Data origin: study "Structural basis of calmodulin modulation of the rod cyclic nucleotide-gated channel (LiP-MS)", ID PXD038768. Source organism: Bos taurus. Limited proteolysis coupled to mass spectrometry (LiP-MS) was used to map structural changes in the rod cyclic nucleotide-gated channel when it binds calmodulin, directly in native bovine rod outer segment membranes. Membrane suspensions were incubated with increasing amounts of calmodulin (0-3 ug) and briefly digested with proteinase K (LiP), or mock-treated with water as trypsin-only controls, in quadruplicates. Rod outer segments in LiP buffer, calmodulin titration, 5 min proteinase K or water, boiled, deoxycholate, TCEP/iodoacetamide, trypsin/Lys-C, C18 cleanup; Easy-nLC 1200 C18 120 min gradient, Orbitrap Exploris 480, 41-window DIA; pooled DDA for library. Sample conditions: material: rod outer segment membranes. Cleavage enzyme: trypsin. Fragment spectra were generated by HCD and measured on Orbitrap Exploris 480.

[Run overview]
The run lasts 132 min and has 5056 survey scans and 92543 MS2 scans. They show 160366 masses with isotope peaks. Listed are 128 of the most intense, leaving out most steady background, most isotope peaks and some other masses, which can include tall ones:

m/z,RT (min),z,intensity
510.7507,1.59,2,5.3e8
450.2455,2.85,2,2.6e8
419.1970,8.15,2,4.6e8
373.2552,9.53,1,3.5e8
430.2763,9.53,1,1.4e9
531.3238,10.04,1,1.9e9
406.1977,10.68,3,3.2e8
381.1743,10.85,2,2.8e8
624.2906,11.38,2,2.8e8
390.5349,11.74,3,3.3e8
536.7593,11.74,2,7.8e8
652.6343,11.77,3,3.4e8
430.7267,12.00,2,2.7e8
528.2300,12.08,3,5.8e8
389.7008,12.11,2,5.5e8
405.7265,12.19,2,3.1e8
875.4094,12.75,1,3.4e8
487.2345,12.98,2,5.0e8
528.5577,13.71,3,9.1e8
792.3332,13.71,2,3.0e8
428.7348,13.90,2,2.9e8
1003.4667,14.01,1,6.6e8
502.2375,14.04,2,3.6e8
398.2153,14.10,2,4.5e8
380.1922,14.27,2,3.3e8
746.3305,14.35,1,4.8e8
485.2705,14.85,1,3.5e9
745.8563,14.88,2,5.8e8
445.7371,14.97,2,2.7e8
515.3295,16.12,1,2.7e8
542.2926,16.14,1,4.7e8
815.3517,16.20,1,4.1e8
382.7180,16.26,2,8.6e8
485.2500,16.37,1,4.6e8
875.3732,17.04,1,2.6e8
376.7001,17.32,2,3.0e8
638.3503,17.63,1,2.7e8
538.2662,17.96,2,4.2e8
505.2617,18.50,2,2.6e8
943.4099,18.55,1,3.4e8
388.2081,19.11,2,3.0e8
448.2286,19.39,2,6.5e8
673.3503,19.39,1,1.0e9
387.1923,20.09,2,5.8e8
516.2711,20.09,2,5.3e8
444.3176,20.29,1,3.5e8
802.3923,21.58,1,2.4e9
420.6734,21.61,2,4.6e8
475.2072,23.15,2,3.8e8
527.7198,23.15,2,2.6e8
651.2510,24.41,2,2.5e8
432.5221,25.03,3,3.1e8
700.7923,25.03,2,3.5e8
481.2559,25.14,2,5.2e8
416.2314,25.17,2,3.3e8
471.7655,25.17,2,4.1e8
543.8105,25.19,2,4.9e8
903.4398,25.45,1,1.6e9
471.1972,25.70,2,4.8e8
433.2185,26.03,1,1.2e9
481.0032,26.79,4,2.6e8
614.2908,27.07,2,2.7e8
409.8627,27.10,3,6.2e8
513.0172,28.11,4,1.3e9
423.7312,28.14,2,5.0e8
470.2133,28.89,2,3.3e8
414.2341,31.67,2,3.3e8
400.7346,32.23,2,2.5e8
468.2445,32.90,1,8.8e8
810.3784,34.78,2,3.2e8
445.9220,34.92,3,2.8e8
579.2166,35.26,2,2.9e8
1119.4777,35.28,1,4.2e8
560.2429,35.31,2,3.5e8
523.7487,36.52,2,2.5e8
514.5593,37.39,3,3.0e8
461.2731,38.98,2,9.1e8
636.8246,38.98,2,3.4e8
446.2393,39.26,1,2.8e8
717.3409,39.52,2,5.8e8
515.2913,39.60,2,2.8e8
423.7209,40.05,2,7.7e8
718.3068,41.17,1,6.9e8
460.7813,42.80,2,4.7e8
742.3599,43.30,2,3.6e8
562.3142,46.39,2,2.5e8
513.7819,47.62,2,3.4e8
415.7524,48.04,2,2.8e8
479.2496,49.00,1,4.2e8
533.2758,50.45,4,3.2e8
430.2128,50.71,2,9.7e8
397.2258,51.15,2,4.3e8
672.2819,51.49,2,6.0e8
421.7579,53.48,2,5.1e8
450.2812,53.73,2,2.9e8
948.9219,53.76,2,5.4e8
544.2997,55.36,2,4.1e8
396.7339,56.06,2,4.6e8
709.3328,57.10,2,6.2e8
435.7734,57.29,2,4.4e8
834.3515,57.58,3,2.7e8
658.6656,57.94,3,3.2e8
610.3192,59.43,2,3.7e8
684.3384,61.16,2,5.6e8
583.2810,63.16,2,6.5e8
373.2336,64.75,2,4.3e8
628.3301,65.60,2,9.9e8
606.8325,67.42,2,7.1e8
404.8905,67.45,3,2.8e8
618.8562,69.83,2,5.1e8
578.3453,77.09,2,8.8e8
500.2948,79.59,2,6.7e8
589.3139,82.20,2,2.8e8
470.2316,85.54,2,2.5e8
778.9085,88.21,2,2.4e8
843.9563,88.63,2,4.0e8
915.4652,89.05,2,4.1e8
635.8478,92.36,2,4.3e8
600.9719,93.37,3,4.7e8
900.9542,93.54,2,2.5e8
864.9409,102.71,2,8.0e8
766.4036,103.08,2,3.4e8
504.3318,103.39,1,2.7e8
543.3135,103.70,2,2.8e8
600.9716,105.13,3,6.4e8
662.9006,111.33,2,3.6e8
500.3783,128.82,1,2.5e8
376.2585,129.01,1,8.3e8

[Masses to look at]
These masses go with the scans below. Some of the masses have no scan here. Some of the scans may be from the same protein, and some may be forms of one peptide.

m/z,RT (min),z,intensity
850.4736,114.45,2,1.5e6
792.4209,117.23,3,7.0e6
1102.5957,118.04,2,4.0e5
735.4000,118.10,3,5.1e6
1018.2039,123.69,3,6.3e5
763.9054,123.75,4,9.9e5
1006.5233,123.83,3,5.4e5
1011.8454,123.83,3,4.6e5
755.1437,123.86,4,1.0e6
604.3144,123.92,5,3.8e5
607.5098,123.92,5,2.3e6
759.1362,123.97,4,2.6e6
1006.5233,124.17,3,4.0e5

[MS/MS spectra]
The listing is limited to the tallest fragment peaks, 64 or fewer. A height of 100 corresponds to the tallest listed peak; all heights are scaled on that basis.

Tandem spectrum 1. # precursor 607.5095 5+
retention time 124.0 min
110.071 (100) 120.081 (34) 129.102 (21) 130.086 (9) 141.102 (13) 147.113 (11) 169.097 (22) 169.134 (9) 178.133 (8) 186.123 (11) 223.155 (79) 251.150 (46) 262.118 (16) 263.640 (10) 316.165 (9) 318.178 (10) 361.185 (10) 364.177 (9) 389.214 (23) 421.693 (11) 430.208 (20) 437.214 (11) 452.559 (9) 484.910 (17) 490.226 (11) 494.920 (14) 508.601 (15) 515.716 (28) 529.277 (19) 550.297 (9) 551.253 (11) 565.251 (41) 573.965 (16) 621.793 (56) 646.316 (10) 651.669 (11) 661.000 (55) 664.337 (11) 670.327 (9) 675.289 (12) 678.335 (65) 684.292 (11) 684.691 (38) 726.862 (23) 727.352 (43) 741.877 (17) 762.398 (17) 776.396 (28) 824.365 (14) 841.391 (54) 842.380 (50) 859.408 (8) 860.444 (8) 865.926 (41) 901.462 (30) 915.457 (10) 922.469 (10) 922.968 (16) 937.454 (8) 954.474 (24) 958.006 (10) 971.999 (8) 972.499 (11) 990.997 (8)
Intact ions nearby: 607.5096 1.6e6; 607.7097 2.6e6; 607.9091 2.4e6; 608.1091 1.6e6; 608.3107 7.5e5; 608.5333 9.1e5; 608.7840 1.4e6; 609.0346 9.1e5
Peptide matches: {"HIADLAGNAEVILPVPAFNVINGGSHAGNK and a calcium ion in place of two protons (+37.947 Da), position not fixed by the fragments": "fairly confident, 90%"}
Protein: Alpha-enolase (ENO1, Q9XSJ4)
Fragment ions: 110.07: H immonium, 120.08: F immonium, 129.10: y(1)-H2O, 130.09: y(1)-NH3, 141.10: int. PA-CO, 147.11: y(1), 169.10: int. PA, 223.16: a(2), 251.15: b(2), 262.12: int. FN, 263.64: y(5)^2, 316.17: int. PAF, 318.18: y(3), 361.19: int. FNV, 364.18: y(8)^2, 389.21: y(4), 430.21: int. PAFN, 437.21: b(4), 494.92: y(15)^3, 515.72: b(10)^2, 529.28: int. PAFNV, 550.30: b(5), 565.25: b(11)^2, 621.79: b(12)^2, 670.33: y(7), 678.34: b(13)^2, 726.86: b(14)^2, 727.35: y(8), 741.88: y(15)^2, 776.40: b(15)^2, 824.37: y(9)-NH3, 841.39: y(9), 860.44: b(17)^2, 937.45: y(10)-NH3, 954.47: y(10), 991.00: b(19)^2

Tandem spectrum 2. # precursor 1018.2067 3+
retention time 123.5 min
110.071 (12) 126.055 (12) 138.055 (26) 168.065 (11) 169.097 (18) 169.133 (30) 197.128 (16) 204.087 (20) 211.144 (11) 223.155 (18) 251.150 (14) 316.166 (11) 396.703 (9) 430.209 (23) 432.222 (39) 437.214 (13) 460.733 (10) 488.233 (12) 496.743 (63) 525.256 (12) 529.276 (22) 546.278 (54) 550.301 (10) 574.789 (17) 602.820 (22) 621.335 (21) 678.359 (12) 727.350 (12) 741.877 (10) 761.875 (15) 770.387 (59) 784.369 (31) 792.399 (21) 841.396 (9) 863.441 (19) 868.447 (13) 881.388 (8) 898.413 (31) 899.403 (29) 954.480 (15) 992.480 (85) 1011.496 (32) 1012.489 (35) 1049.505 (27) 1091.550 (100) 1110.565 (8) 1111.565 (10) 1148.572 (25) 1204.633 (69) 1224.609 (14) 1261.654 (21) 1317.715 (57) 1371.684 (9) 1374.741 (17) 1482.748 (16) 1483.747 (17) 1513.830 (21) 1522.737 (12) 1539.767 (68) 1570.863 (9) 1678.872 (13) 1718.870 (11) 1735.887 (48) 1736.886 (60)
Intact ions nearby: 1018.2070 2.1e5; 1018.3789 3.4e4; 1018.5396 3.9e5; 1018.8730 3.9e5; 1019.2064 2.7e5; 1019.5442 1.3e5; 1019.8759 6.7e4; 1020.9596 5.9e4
Compared with scan 1, this peptide measures about 19.09 Da heavier. Shared peaks include that scan's b(2), b(4) and b(5).
Peptide matches: {"HIADLAGNAEVILPVPAFNVINGGSH[Carbamidomethyl]AGNK": "leaning, 65%"}
Protein: Alpha-enolase (ENO1, Q9XSJ4), if the peptide is right
Fragment ions: 110.07: H immonium, 169.10: int. PA, 169.13: int. PV-CO, 197.13: int. PV, 211.14: int. LP, 223.16: a(2), 251.15: b(2), 316.17: int. PAF, 396.70: b(8)^2, 430.21: int. PAFN, 432.22: b(9)^2, 437.21: b(4), 488.23: b(10)-NH3^2, 496.74: b(10)^2, 529.28: int. PAFNV, 546.28: b(11)^2, 550.30: b(5), 602.82: b(12)^2, 621.34: b(6), 678.36: b(7), 727.35: y(7), 761.88: y(15)-NH3^2, 770.39: y(15)^2, 784.37: y(8), 792.40: b(8), 863.44: b(9), 868.45: y(17)^2, 881.39: y(9)-NH3, 898.41: y(9), 992.48: b(10), 1011.50: y(10), 1091.55: b(11), 1110.57: y(11), 1111.57: y(11) 13C, 1204.63: b(12), 1224.61: y(12), 1317.72: b(13), 1371.68: y(13), 1513.83: b(15), 1522.74: y(15)-NH3, 1539.77: y(15), 1718.87: y(17)-NH3, 1735.89: y(17), 1736.89: y(17) 13C

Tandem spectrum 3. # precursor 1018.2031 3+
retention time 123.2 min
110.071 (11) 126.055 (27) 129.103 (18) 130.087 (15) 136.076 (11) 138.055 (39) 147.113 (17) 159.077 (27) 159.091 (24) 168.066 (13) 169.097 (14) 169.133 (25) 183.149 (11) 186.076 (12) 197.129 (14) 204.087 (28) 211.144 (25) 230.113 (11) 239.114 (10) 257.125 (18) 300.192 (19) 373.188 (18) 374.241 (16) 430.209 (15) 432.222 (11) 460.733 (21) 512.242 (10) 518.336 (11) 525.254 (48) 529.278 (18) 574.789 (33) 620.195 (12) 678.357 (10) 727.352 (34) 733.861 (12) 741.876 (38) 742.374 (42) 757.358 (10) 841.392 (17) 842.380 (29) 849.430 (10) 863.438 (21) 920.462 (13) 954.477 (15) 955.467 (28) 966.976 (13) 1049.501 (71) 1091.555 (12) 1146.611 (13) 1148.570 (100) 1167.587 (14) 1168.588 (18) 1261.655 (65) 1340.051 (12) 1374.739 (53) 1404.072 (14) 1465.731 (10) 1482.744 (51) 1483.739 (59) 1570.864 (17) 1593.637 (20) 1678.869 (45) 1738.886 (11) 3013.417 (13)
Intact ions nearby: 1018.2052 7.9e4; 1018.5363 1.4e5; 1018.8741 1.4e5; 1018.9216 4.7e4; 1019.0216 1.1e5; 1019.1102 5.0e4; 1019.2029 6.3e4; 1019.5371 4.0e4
Peptide matches: {"H[Carbamidomethyl]IADLAGNAEVILPVPAFNVINGGSHAGNK": "doubtful, 30%"}
Protein: Alpha-enolase (ENO1, Q9XSJ4), if the peptide is right
Fragment ions: 110.07: H immonium, 129.10: y(1)-H2O, 130.09: y(1)-NH3, 147.11: y(1), 169.10: int. PA, 169.13: int. PV-CO, 183.15: int. LP-CO, 197.13: int. PV, 211.14: int. LP, 430.21: int. PAFN, 432.22: int. AFNV, 460.73: b(9)^2, 525.25: b(10)^2, 529.28: int. PAFNV, 574.79: b(11)^2, 678.36: b(6), 727.35: y(8), 741.88: y(15)^2, 742.37: y(15)^2 13C, 841.39: y(9), 849.43: b(8), 920.46: b(9), 954.48: y(10), 1049.50: b(10), 1148.57: b(11), 1167.59: y(12), 1168.59: y(12) 13C, 1261.66: b(12), 1374.74: b(13), 1465.73: y(15)-NH3, 1482.74: y(15), 1483.74: y(15) 13C, 1570.86: b(15), 1678.87: y(17)

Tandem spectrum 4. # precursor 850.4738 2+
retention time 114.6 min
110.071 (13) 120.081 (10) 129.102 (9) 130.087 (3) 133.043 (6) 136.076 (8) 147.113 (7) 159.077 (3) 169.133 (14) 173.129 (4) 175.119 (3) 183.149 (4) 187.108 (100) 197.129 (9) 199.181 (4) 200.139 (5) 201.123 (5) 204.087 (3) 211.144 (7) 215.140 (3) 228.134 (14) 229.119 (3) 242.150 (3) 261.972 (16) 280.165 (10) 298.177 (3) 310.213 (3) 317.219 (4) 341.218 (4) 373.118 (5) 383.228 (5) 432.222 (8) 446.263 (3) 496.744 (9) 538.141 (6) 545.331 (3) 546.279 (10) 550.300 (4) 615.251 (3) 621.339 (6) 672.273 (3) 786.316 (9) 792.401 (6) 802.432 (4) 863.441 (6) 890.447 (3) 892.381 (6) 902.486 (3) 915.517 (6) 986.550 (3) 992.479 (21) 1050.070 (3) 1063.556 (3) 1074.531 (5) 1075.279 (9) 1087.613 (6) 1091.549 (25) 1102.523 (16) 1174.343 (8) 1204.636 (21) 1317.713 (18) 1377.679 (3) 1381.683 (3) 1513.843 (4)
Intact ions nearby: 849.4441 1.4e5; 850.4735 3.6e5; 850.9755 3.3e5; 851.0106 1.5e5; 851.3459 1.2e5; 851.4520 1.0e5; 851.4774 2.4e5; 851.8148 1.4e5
Peptide matches: {"HIADLAGNAEVILPVPA": "confident, 99%"}
Protein: Alpha-enolase (ENO1, Q9XSJ4)
Fragment ions: 110.07: H immonium, 169.13: int. PV-CO, 183.15: int. LP-CO, 187.11: y(2), 197.13: int. PV, 201.12: int. DL-CO, 211.14: int. LP, 229.12: int. DL, 242.15: int. LAG, 310.21: int. LPV, 383.23: y(4), 432.22: b(9)^2, 496.74: b(10)^2, 546.28: b(11)^2, 550.30: b(5), 621.34: b(6), 792.40: b(8), 863.44: b(9), 992.48: b(10), 1063.56: a(11), 1074.53: b(11)-NH3, 1091.55: b(11), 1204.64: b(12), 1317.71: b(13), 1513.84: b(15)

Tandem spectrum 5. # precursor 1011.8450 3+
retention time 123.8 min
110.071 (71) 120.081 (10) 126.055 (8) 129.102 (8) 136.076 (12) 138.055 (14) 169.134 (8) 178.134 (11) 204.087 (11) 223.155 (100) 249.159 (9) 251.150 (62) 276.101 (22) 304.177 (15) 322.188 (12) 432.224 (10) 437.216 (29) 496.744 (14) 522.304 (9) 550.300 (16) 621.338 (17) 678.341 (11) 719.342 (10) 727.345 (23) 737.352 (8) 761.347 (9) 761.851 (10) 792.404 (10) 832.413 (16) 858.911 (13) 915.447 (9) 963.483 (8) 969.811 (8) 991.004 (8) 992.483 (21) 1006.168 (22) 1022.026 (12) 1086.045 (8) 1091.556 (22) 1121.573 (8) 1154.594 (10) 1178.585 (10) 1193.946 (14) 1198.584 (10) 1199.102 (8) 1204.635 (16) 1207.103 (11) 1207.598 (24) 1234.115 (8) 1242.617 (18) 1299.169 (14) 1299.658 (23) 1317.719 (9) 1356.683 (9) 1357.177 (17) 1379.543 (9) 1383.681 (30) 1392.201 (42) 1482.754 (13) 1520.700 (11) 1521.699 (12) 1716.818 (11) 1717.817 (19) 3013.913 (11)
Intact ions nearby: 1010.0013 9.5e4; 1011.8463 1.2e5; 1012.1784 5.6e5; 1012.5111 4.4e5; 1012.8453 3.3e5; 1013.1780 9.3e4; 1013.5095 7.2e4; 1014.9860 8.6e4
The same neutral mass and time as scan 1, whose b(2), b(4), b(5), b(13)^2, b(19)^2 and y(8) are here too. So this is probably the same peptide, though this scan can't settle it alone.
Peptide matches: unknown

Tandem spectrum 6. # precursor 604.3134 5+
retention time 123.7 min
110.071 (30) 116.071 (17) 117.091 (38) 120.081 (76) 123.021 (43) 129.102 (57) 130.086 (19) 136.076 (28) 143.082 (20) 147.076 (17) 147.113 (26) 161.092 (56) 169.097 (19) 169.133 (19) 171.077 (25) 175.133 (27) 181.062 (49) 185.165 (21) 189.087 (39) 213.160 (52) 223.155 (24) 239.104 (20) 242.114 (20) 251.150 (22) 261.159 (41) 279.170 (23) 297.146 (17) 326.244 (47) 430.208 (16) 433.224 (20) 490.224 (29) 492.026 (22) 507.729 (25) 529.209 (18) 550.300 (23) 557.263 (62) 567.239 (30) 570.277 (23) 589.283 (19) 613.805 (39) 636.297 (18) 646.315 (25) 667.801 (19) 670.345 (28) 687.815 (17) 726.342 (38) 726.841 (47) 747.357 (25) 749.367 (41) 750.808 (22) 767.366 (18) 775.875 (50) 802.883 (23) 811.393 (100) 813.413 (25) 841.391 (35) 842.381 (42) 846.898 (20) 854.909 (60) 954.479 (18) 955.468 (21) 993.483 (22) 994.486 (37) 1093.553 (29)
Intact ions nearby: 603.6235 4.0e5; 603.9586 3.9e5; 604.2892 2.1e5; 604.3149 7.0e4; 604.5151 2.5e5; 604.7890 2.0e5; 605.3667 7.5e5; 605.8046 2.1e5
Peptide matches: {"HIADLAGNAEVILPVPAFNVINGGSHAGNK with a sodium ion in place of a proton (+21.982 Da); the site is not settled": "tentative, 40%"}
Protein: Alpha-enolase (ENO1, Q9XSJ4), if the peptide is right
Fragment ions: 110.07: H immonium, 120.08: F immonium, 129.10: y(1)-H2O, 130.09: y(1)-NH3, 147.11: y(1), 223.16: a(2), 251.15: b(2), 261.16: y(2), 326.24: int. VIL, 430.21: int. PAFN, 507.73: b(10)^2, 550.30: b(5), 557.26: b(11)^2, 613.81: b(12)^2, 670.35: b(13)^2, 841.39: y(9), 954.48: y(10)

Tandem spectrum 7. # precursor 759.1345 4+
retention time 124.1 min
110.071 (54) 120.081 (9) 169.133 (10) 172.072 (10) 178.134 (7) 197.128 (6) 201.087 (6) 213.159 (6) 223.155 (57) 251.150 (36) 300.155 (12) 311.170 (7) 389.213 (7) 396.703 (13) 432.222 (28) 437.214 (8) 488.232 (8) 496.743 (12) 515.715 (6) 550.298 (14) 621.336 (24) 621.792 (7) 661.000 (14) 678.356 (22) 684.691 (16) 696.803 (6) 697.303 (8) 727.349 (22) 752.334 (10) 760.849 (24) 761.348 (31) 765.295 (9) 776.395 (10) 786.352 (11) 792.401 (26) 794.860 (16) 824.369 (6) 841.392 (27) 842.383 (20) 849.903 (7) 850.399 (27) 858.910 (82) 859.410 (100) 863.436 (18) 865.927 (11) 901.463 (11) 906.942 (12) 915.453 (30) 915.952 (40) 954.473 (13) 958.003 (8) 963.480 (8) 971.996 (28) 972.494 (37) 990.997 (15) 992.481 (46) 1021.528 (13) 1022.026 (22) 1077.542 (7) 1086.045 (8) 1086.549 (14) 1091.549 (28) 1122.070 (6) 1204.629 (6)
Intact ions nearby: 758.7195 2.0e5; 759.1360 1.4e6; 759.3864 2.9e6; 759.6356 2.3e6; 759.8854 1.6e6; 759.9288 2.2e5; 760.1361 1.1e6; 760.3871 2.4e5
The same neutral mass and time as scan 1, whose b(10)^2, b(12)^2, b(15)^2, b(19)^2, y(4), y(8), y(9) and y(10) are here too. So this is probably the same peptide, although on its own this scan gives no match.
Peptide matches: unassigned

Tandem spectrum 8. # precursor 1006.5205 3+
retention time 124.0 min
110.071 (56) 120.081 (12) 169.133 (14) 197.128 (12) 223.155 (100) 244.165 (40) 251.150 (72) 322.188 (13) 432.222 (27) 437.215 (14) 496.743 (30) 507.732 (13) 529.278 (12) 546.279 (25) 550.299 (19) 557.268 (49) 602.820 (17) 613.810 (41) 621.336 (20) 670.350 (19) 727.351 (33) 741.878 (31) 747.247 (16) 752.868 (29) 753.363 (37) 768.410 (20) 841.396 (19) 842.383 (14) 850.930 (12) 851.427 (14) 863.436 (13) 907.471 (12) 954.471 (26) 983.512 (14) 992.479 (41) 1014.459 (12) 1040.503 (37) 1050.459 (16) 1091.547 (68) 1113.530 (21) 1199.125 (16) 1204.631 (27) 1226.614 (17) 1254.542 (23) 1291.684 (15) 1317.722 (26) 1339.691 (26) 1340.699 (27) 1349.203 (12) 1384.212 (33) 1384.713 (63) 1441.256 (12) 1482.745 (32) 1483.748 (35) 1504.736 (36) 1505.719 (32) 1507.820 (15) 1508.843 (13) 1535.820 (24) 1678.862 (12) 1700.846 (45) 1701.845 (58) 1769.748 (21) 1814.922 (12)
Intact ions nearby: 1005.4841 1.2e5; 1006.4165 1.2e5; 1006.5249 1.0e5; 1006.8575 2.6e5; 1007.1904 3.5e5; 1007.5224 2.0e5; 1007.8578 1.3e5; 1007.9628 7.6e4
Peptide matches: unidentified

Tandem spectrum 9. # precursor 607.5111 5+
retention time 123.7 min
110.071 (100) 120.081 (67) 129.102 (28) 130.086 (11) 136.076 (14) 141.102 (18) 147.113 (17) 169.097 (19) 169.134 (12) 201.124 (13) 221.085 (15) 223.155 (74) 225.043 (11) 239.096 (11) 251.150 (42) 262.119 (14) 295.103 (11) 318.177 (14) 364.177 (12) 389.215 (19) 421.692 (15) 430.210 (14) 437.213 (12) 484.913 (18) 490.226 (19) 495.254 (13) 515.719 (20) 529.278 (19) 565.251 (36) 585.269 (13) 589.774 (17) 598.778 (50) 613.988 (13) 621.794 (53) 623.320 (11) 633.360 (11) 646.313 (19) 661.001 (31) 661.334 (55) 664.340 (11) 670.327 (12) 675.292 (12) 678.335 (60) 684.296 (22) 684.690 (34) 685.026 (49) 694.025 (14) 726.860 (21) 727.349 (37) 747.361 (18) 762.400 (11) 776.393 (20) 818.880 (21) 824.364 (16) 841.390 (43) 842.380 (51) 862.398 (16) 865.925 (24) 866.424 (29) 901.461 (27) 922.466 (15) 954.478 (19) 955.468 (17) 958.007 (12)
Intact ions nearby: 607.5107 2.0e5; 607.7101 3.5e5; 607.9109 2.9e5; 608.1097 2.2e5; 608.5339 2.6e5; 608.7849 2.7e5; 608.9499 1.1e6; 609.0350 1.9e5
Same precursor as scan 1 and at about the same time. The peaks in common include scan 1's y(1), y(3), y(4), y(7), y(8), y(8)^2, y(9) and y(10).
Peptide matches: {"HIADLAGNAEVILPVPAFNVINGGSHAGNK plus a calcium ion in place of two protons (+37.947 Da), site not determined": "fairly confident, 90%"}
Protein: Alpha-enolase (ENO1, Q9XSJ4)
Fragment ions: 110.07: H immonium, 120.08: F immonium, 129.10: y(1)-H2O, 130.09: y(1)-NH3, 141.10: int. PA-CO, 147.11: y(1), 169.10: int. PA, 223.16: a(2), 251.15: b(2), 262.12: int. FN, 318.18: y(3), 364.18: y(8)^2, 389.22: y(4), 430.21: int. PAFN, 437.21: b(4), 515.72: b(10)^2, 529.28: int. PAFNV, 565.25: b(11)^2, 621.79: b(12)^2, 670.33: y(7), 678.34: b(13)^2, 726.86: b(14)^2, 727.35: y(8), 776.39: b(15)^2, 824.36: y(9)-NH3, 841.39: y(9), 954.48: y(10)

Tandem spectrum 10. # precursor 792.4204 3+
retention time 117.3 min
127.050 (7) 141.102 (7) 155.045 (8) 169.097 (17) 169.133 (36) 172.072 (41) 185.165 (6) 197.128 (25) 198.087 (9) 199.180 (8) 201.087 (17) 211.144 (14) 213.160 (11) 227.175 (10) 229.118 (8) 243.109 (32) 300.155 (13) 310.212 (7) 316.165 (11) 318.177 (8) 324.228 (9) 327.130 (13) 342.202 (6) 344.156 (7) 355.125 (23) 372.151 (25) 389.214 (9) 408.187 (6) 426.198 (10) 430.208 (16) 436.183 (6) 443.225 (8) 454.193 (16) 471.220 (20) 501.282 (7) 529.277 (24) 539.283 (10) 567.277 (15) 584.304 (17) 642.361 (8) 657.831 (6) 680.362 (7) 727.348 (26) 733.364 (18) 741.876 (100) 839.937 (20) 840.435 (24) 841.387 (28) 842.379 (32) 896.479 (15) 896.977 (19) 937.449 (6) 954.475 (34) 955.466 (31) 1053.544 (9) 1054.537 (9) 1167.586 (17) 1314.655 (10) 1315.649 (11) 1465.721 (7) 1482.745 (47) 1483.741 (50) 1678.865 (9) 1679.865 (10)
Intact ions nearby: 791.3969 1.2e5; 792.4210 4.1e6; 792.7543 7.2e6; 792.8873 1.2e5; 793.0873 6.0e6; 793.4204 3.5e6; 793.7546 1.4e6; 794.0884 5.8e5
Relative to scan 1, this peptide measures about 658.27 Da lighter. Shared peaks include that scan's y(3), y(4), y(8), y(9), y(10) and y(15)^2.
Peptide matches: {"GNAEVILPVPAFNVINGGSHAGNK": "confident, 99%"}
Protein: Alpha-enolase (ENO1, Q9XSJ4)
Fragment ions: 141.10: int. PA-CO, 155.05: b(2)-NH3, 169.10: int. PA, 169.13: int. PV-CO, 172.07: b(2), 185.17: int. VI-CO, 197.13: int. PV, 199.18: int. IL-CO, 201.09: int. AE, 211.14: int. LP, 213.16: int. VI, 227.18: int. IL, 229.12: int. EV, 243.11: b(3), 300.16: int. AEV, 310.21: int. LPV, 316.17: int. PAF, 318.18: y(3), 324.23: int. ILP, 342.20: int. EVI, 344.16: a(4), 355.13: b(4)-NH3, 372.15: b(4), 389.21: y(4), 430.21: int. PAFN, 443.23: a(5), 454.19: b(5)-NH3, 471.22: b(5), 529.28: int. PAFNV, 567.28: b(6)-NH3, 584.30: b(6), 642.36: int. PAFNVI, 657.83: y(13)^2, 680.36: b(7)-NH3, 727.35: y(8), 733.36: y(15)-NH3^2, 741.88: y(15)^2, 839.94: y(17)^2, 840.44: y(17)^2 13C, 841.39: y(9), 896.48: y(18)^2, 896.98: y(18)^2 13C, 937.45: y(10)-NH3, 954.48: y(10), 1053.54: y(11), 1167.59: y(12), 1314.66: y(13), 1315.65: y(13) 13C, 1465.72: y(15)-NH3, 1482.75: y(15), 1483.74: y(15) 13C, 1678.87: y(17), 1679.87: y(17) 13C

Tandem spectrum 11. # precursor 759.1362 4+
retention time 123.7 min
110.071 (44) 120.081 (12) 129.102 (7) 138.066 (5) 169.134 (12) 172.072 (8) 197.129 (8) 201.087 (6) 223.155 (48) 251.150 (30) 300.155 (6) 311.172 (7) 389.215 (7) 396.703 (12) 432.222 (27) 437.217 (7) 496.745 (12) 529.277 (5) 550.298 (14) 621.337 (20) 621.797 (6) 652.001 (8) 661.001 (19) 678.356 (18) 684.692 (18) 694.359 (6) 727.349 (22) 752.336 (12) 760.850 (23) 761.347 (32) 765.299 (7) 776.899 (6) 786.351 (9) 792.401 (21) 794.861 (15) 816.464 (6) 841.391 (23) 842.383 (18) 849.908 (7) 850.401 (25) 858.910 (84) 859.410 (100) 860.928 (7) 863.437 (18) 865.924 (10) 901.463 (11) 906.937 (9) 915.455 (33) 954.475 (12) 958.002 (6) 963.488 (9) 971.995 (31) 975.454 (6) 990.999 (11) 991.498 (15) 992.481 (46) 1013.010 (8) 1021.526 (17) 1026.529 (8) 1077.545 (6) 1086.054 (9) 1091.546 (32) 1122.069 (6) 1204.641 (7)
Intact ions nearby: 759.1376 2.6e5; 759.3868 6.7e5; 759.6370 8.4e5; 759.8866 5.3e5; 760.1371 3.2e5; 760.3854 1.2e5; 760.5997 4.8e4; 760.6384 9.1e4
The same neutral mass and time as scan 1, whose b(4), b(5), b(12)^2, b(19)^2, y(4), y(8), y(9) and y(10) are here too. So it is probably the same peptide, though this scan can't settle it alone.
Peptide matches: unidentified

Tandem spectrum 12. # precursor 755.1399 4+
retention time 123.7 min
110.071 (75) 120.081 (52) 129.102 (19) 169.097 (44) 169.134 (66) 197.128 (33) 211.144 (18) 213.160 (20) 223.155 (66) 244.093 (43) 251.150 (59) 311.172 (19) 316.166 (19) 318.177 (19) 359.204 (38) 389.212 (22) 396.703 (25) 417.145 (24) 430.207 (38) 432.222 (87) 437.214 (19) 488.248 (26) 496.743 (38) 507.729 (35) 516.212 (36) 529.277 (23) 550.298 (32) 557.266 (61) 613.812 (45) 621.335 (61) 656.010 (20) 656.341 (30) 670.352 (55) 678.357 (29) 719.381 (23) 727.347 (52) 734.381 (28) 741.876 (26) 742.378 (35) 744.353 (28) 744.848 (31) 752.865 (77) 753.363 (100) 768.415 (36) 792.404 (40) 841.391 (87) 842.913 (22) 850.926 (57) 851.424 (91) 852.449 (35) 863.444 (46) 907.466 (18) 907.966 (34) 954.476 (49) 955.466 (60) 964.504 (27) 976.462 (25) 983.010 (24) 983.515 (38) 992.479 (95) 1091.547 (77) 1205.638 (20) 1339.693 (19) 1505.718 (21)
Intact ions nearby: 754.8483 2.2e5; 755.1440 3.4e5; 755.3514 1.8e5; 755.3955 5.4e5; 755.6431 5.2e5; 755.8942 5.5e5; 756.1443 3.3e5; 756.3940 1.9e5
Against scan 1, the neutral mass is about 15.98 Da lighter. Recurring here: scan 1's b(4), b(5), y(3), y(4), y(8), y(9), y(10) and y(15)^2. Moved by the same mass, divided by the ion's charge: that scan's b(10)^2 to 507.73, b(11)^2 to 557.27, b(12)^2 to 613.81, b(13)^2 to 670.35, b(15)^2 to 768.42.
Peptide matches: {"HIADLAGNAEVILPVPAFNVINGGSHAGNK with a sodium ion in place of a proton (+21.982 Da) (unlocalised)": "fairly confident, 90%"}
Protein: Alpha-enolase (ENO1, Q9XSJ4)
Fragment ions: 110.07: H immonium, 120.08: F immonium, 129.10: y(1)-H2O, 169.10: int. PA, 169.13: int. PV-CO, 197.13: int. PV, 211.14: int. LP, 213.16: int. VI, 223.16: a(2), 251.15: b(2), 311.17: b(6)^2, 316.17: int. PAF, 318.18: y(3), 389.21: y(4), 396.70: b(8)^2, 430.21: int. PAFN, 432.22: b(9)^2, 437.21: b(4), 507.73: b(10)^2, 529.28: int. PAFNV, 550.30: b(5), 557.27: b(11)^2, 613.81: b(12)^2, 621.34: b(6), 670.35: b(13)^2, 678.36: b(7), 727.35: y(8), 741.88: y(15)^2, 742.38: y(15)^2 13C, 768.42: b(15)^2, 792.40: b(8), 841.39: y(9), 863.44: b(9), 954.48: y(10), 983.01: b(19)^2, 983.52: b(19)^2 13C, 1339.69: b(13)

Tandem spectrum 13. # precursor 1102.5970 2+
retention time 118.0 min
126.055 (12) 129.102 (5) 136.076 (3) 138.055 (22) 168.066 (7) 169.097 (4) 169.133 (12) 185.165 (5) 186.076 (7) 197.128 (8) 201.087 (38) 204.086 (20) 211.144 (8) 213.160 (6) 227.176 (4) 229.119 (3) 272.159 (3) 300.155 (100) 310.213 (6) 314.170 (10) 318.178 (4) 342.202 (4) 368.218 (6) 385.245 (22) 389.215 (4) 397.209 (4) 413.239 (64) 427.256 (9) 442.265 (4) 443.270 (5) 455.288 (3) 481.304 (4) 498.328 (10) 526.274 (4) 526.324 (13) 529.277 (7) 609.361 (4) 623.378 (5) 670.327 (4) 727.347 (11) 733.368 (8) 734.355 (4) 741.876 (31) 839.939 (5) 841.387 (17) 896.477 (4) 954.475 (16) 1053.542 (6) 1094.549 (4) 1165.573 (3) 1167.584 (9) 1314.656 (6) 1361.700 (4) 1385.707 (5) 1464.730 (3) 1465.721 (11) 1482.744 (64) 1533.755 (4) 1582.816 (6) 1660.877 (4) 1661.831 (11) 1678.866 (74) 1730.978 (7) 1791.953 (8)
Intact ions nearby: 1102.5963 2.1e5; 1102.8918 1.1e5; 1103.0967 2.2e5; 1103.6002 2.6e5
Against scan 10, this peptide measures about 171.06 Da lighter. Shared peaks include that scan's y(11), y(12), y(13), y(15), y(15)^2, y(17), y(17)^2 and y(18)^2. Shifted by that mass: that scan's b(4) to 201.09 (b(2) here), b(5) to 300.16 (b(3) here), b(6) to 413.24 (b(4) here).
Peptide matches: {"AEVILPVPAFNVINGGSHAGNK": "confident, 99%"}
Protein: Alpha-enolase (ENO1, Q9XSJ4)
Fragment ions: 129.10: y(1)-H2O, 169.10: int. PA, 169.13: int. PV-CO, 185.17: int. VI-CO, 197.13: int. PV, 201.09: b(2), 211.14: int. LP, 213.16: int. VI, 227.18: int. IL, 229.12: int. EV, 272.16: a(3), 300.16: b(3), 310.21: int. LPV, 318.18: y(3), 342.20: int. EVI, 385.25: a(4), 389.22: y(4), 413.24: b(4), 455.29: int. EVIL, 498.33: a(5), 526.27: y(5), 526.32: b(5), 529.28: int. PAFNV, 623.38: b(6), 670.33: y(7), 727.35: y(8), 733.37: y(15)-NH3^2, 741.88: y(15)^2, 839.94: y(17)^2, 841.39: y(9), 896.48: y(18)^2, 954.48: y(10), 1053.54: y(11), 1167.58: y(12), 1314.66: y(13), 1464.73: y(15)-H2O, 1465.72: y(15)-NH3, 1482.74: y(15), 1661.83: y(17)-NH3, 1678.87: y(17), 1791.95: y(18)

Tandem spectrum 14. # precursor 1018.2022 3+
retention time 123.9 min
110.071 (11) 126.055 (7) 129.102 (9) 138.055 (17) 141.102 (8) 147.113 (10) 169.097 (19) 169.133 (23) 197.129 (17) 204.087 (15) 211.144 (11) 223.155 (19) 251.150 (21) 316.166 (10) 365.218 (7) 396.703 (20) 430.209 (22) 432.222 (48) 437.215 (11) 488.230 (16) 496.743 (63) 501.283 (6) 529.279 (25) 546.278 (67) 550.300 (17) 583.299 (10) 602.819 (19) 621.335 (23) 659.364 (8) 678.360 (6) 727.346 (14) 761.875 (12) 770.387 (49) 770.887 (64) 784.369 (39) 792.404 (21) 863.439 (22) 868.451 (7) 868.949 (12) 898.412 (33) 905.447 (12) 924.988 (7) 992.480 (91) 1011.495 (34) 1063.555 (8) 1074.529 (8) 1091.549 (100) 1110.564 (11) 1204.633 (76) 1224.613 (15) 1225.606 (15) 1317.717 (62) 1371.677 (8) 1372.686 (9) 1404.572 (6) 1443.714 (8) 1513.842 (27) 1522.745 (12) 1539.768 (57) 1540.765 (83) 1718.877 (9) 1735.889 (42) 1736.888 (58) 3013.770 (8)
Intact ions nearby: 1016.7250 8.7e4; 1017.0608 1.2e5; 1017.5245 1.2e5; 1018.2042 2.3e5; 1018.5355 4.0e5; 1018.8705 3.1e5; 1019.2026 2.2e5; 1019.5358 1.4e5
Against scan 9, the neutral mass is about 19.07 Da heavier. Recurring here: scan 9's b(2), b(4) and y(1).
Peptide matches: {"HIADLAGNAEVILPVPAFNVINGGSH[Carbamidomethyl]AGNK": "leaning, 70%"}
Protein: Alpha-enolase (ENO1, Q9XSJ4), if the peptide is right
Fragment ions: 110.07: H immonium, 129.10: y(1)-H2O, 141.10: int. PA-CO, 147.11: y(1), 169.10: int. PA, 169.13: int. PV-CO, 197.13: int. PV, 211.14: int. LP, 223.16: a(2), 251.15: b(2), 316.17: int. PAF, 365.22: int. PVPA, 396.70: b(8)^2, 430.21: int. PAFN, 432.22: b(9)^2, 437.22: b(4), 488.23: b(10)-NH3^2, 496.74: b(10)^2, 529.28: int. PAFNV, 546.28: b(11)^2, 550.30: b(5), 583.30: y(5), 602.82: b(12)^2, 621.34: b(6), 659.36: b(13)^2, 678.36: b(7), 727.35: y(7), 761.88: y(15)-NH3^2, 770.39: y(15)^2, 770.89: y(15)^2 13C, 784.37: y(8), 792.40: b(8), 863.44: b(9), 868.45: y(17)^2, 868.95: y(17)^2 13C, 898.41: y(9), 924.99: y(18)^2, 992.48: b(10), 1011.50: y(10), 1063.56: a(11), 1074.53: b(11)-NH3, 1091.55: b(11), 1110.56: y(11), 1204.63: b(12), 1224.61: y(12), 1225.61: y(12) 13C, 1317.72: b(13), 1371.68: y(13), 1372.69: y(13) 13C, 1513.84: b(15), 1522.75: y(15)-NH3, 1539.77: y(15), 1540.77: y(15) 13C, 1718.88: y(17)-NH3, 1735.89: y(17), 1736.89: y(17) 13C

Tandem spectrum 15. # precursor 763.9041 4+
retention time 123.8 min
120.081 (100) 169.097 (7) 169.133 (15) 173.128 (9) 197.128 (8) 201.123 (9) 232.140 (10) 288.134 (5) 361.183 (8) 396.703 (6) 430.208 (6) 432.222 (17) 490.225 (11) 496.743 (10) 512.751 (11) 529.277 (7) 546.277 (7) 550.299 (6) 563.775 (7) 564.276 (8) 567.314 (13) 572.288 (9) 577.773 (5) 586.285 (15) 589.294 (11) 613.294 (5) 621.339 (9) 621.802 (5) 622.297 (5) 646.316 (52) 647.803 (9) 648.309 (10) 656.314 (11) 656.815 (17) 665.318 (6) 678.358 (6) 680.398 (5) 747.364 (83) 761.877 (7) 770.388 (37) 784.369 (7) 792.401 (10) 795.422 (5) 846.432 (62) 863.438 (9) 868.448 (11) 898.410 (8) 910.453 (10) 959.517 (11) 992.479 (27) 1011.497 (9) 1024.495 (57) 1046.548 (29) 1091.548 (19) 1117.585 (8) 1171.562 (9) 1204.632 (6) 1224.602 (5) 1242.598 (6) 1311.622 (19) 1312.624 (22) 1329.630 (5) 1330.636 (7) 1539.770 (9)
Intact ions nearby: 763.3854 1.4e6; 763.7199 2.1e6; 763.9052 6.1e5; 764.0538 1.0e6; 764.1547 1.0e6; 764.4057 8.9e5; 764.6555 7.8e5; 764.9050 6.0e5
Peptide matches: {"HIADLAGNAEVILPVPAFNVINGGSH[Carbamidomethyl]AGNK": "doubtful, 35%"}
Protein: Alpha-enolase (ENO1, Q9XSJ4), if the peptide is right
Fragment ions: 120.08: F immonium, 396.70: b(8)^2, 430.21: int. PAFN, 432.22: b(9)^2, 496.74: b(10)^2, 529.28: int. PAFNV, 546.28: b(11)^2, 550.30: b(5), 621.34: b(6), 678.36: b(7), 761.88: y(15)-NH3^2, 770.39: y(15)^2, 784.37: y(8), 792.40: b(8), 863.44: b(9), 868.45: y(17)^2, 898.41: y(9), 992.48: b(10), 1011.50: y(10), 1091.55: b(11), 1204.63: b(12), 1224.60: y(12), 1539.77: y(15)

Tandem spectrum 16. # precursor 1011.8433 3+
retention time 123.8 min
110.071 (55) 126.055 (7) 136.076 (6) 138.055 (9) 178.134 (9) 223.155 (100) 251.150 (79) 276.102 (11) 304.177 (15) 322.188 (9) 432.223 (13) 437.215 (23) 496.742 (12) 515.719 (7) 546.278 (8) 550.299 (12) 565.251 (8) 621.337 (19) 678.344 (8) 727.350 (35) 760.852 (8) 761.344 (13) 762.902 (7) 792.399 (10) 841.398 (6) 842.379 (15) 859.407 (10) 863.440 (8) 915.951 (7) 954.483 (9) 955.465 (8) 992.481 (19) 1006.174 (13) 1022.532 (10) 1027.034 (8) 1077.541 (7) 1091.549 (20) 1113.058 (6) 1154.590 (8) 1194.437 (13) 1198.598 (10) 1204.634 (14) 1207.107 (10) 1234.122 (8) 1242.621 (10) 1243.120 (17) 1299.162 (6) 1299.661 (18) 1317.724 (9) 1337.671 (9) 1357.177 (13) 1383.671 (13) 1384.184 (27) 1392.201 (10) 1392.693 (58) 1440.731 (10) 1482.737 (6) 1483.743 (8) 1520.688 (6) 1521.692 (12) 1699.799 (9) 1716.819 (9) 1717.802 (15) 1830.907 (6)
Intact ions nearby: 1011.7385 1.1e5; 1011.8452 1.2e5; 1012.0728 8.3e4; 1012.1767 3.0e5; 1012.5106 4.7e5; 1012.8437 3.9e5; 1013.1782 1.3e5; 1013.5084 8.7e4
Same neutral mass and time as scan 1, whose b(4), b(5), b(10)^2, b(11)^2, b(13)^2, y(8), y(9) and y(10) recur. So this is probably the same peptide, though this scan can't settle it alone.
Peptide matches: not identified

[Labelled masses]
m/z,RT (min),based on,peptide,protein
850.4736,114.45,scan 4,HIADLAGNAEVILPVPA,ENO1
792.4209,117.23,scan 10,GNAEVILPVPAFNVINGGSHAGNK,ENO1
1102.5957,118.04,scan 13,AEVILPVPAFNVINGGSHAGNK,ENO1
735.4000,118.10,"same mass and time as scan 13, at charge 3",AEVILPVPAFNVINGGSHAGNK,ENO1
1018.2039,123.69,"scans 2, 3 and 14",HIADLAGNAEVILPVPAFNVINGGSH[Carbamidomethyl]AGNK (uncertain),"ENO1, if the peptide is right"
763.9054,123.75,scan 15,HIADLAGNAEVILPVPAFNVINGGSH[Carbamidomethyl]AGNK (only a guess),"ENO1, if the peptide is right"
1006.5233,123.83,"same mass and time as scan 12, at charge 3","HIADLAGNAEVILPVPAFNVINGGSHAGNK, carrying a sodium ion in place of a proton (+21.982 Da) at an undetermined site",ENO1
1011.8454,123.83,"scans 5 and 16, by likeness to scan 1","HIADLAGNAEVILPVPAFNVINGGSHAGNK and a calcium ion in place of two protons (+37.947 Da), position not fixed by the fragments",ENO1
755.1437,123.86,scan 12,"HIADLAGNAEVILPVPAFNVINGGSHAGNK plus a sodium ion in place of a proton (+21.982 Da), site not determined",ENO1
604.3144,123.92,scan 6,"HIADLAGNAEVILPVPAFNVINGGSHAGNK plus a sodium ion in place of a proton (+21.982 Da), site not determined (only a guess)","ENO1, if the peptide is right"
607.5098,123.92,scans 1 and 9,HIADLAGNAEVILPVPAFNVINGGSHAGNK with a calcium ion in place of two protons (+37.947 Da) (unlocalised),ENO1
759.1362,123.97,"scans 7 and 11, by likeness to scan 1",HIADLAGNAEVILPVPAFNVINGGSHAGNK with a calcium ion in place of two protons (+37.947 Da); the site is not settled,ENO1
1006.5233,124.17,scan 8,unassigned,-

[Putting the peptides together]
- Scans 1, 4, 9, 10, 12 and 13: 4 peptides of Alpha-enolase (ENO1, Q9XSJ4). These scans cover residues 133-162 of its 434 residues. Scans 2, 3, 6, 14 and 15 may belong here too.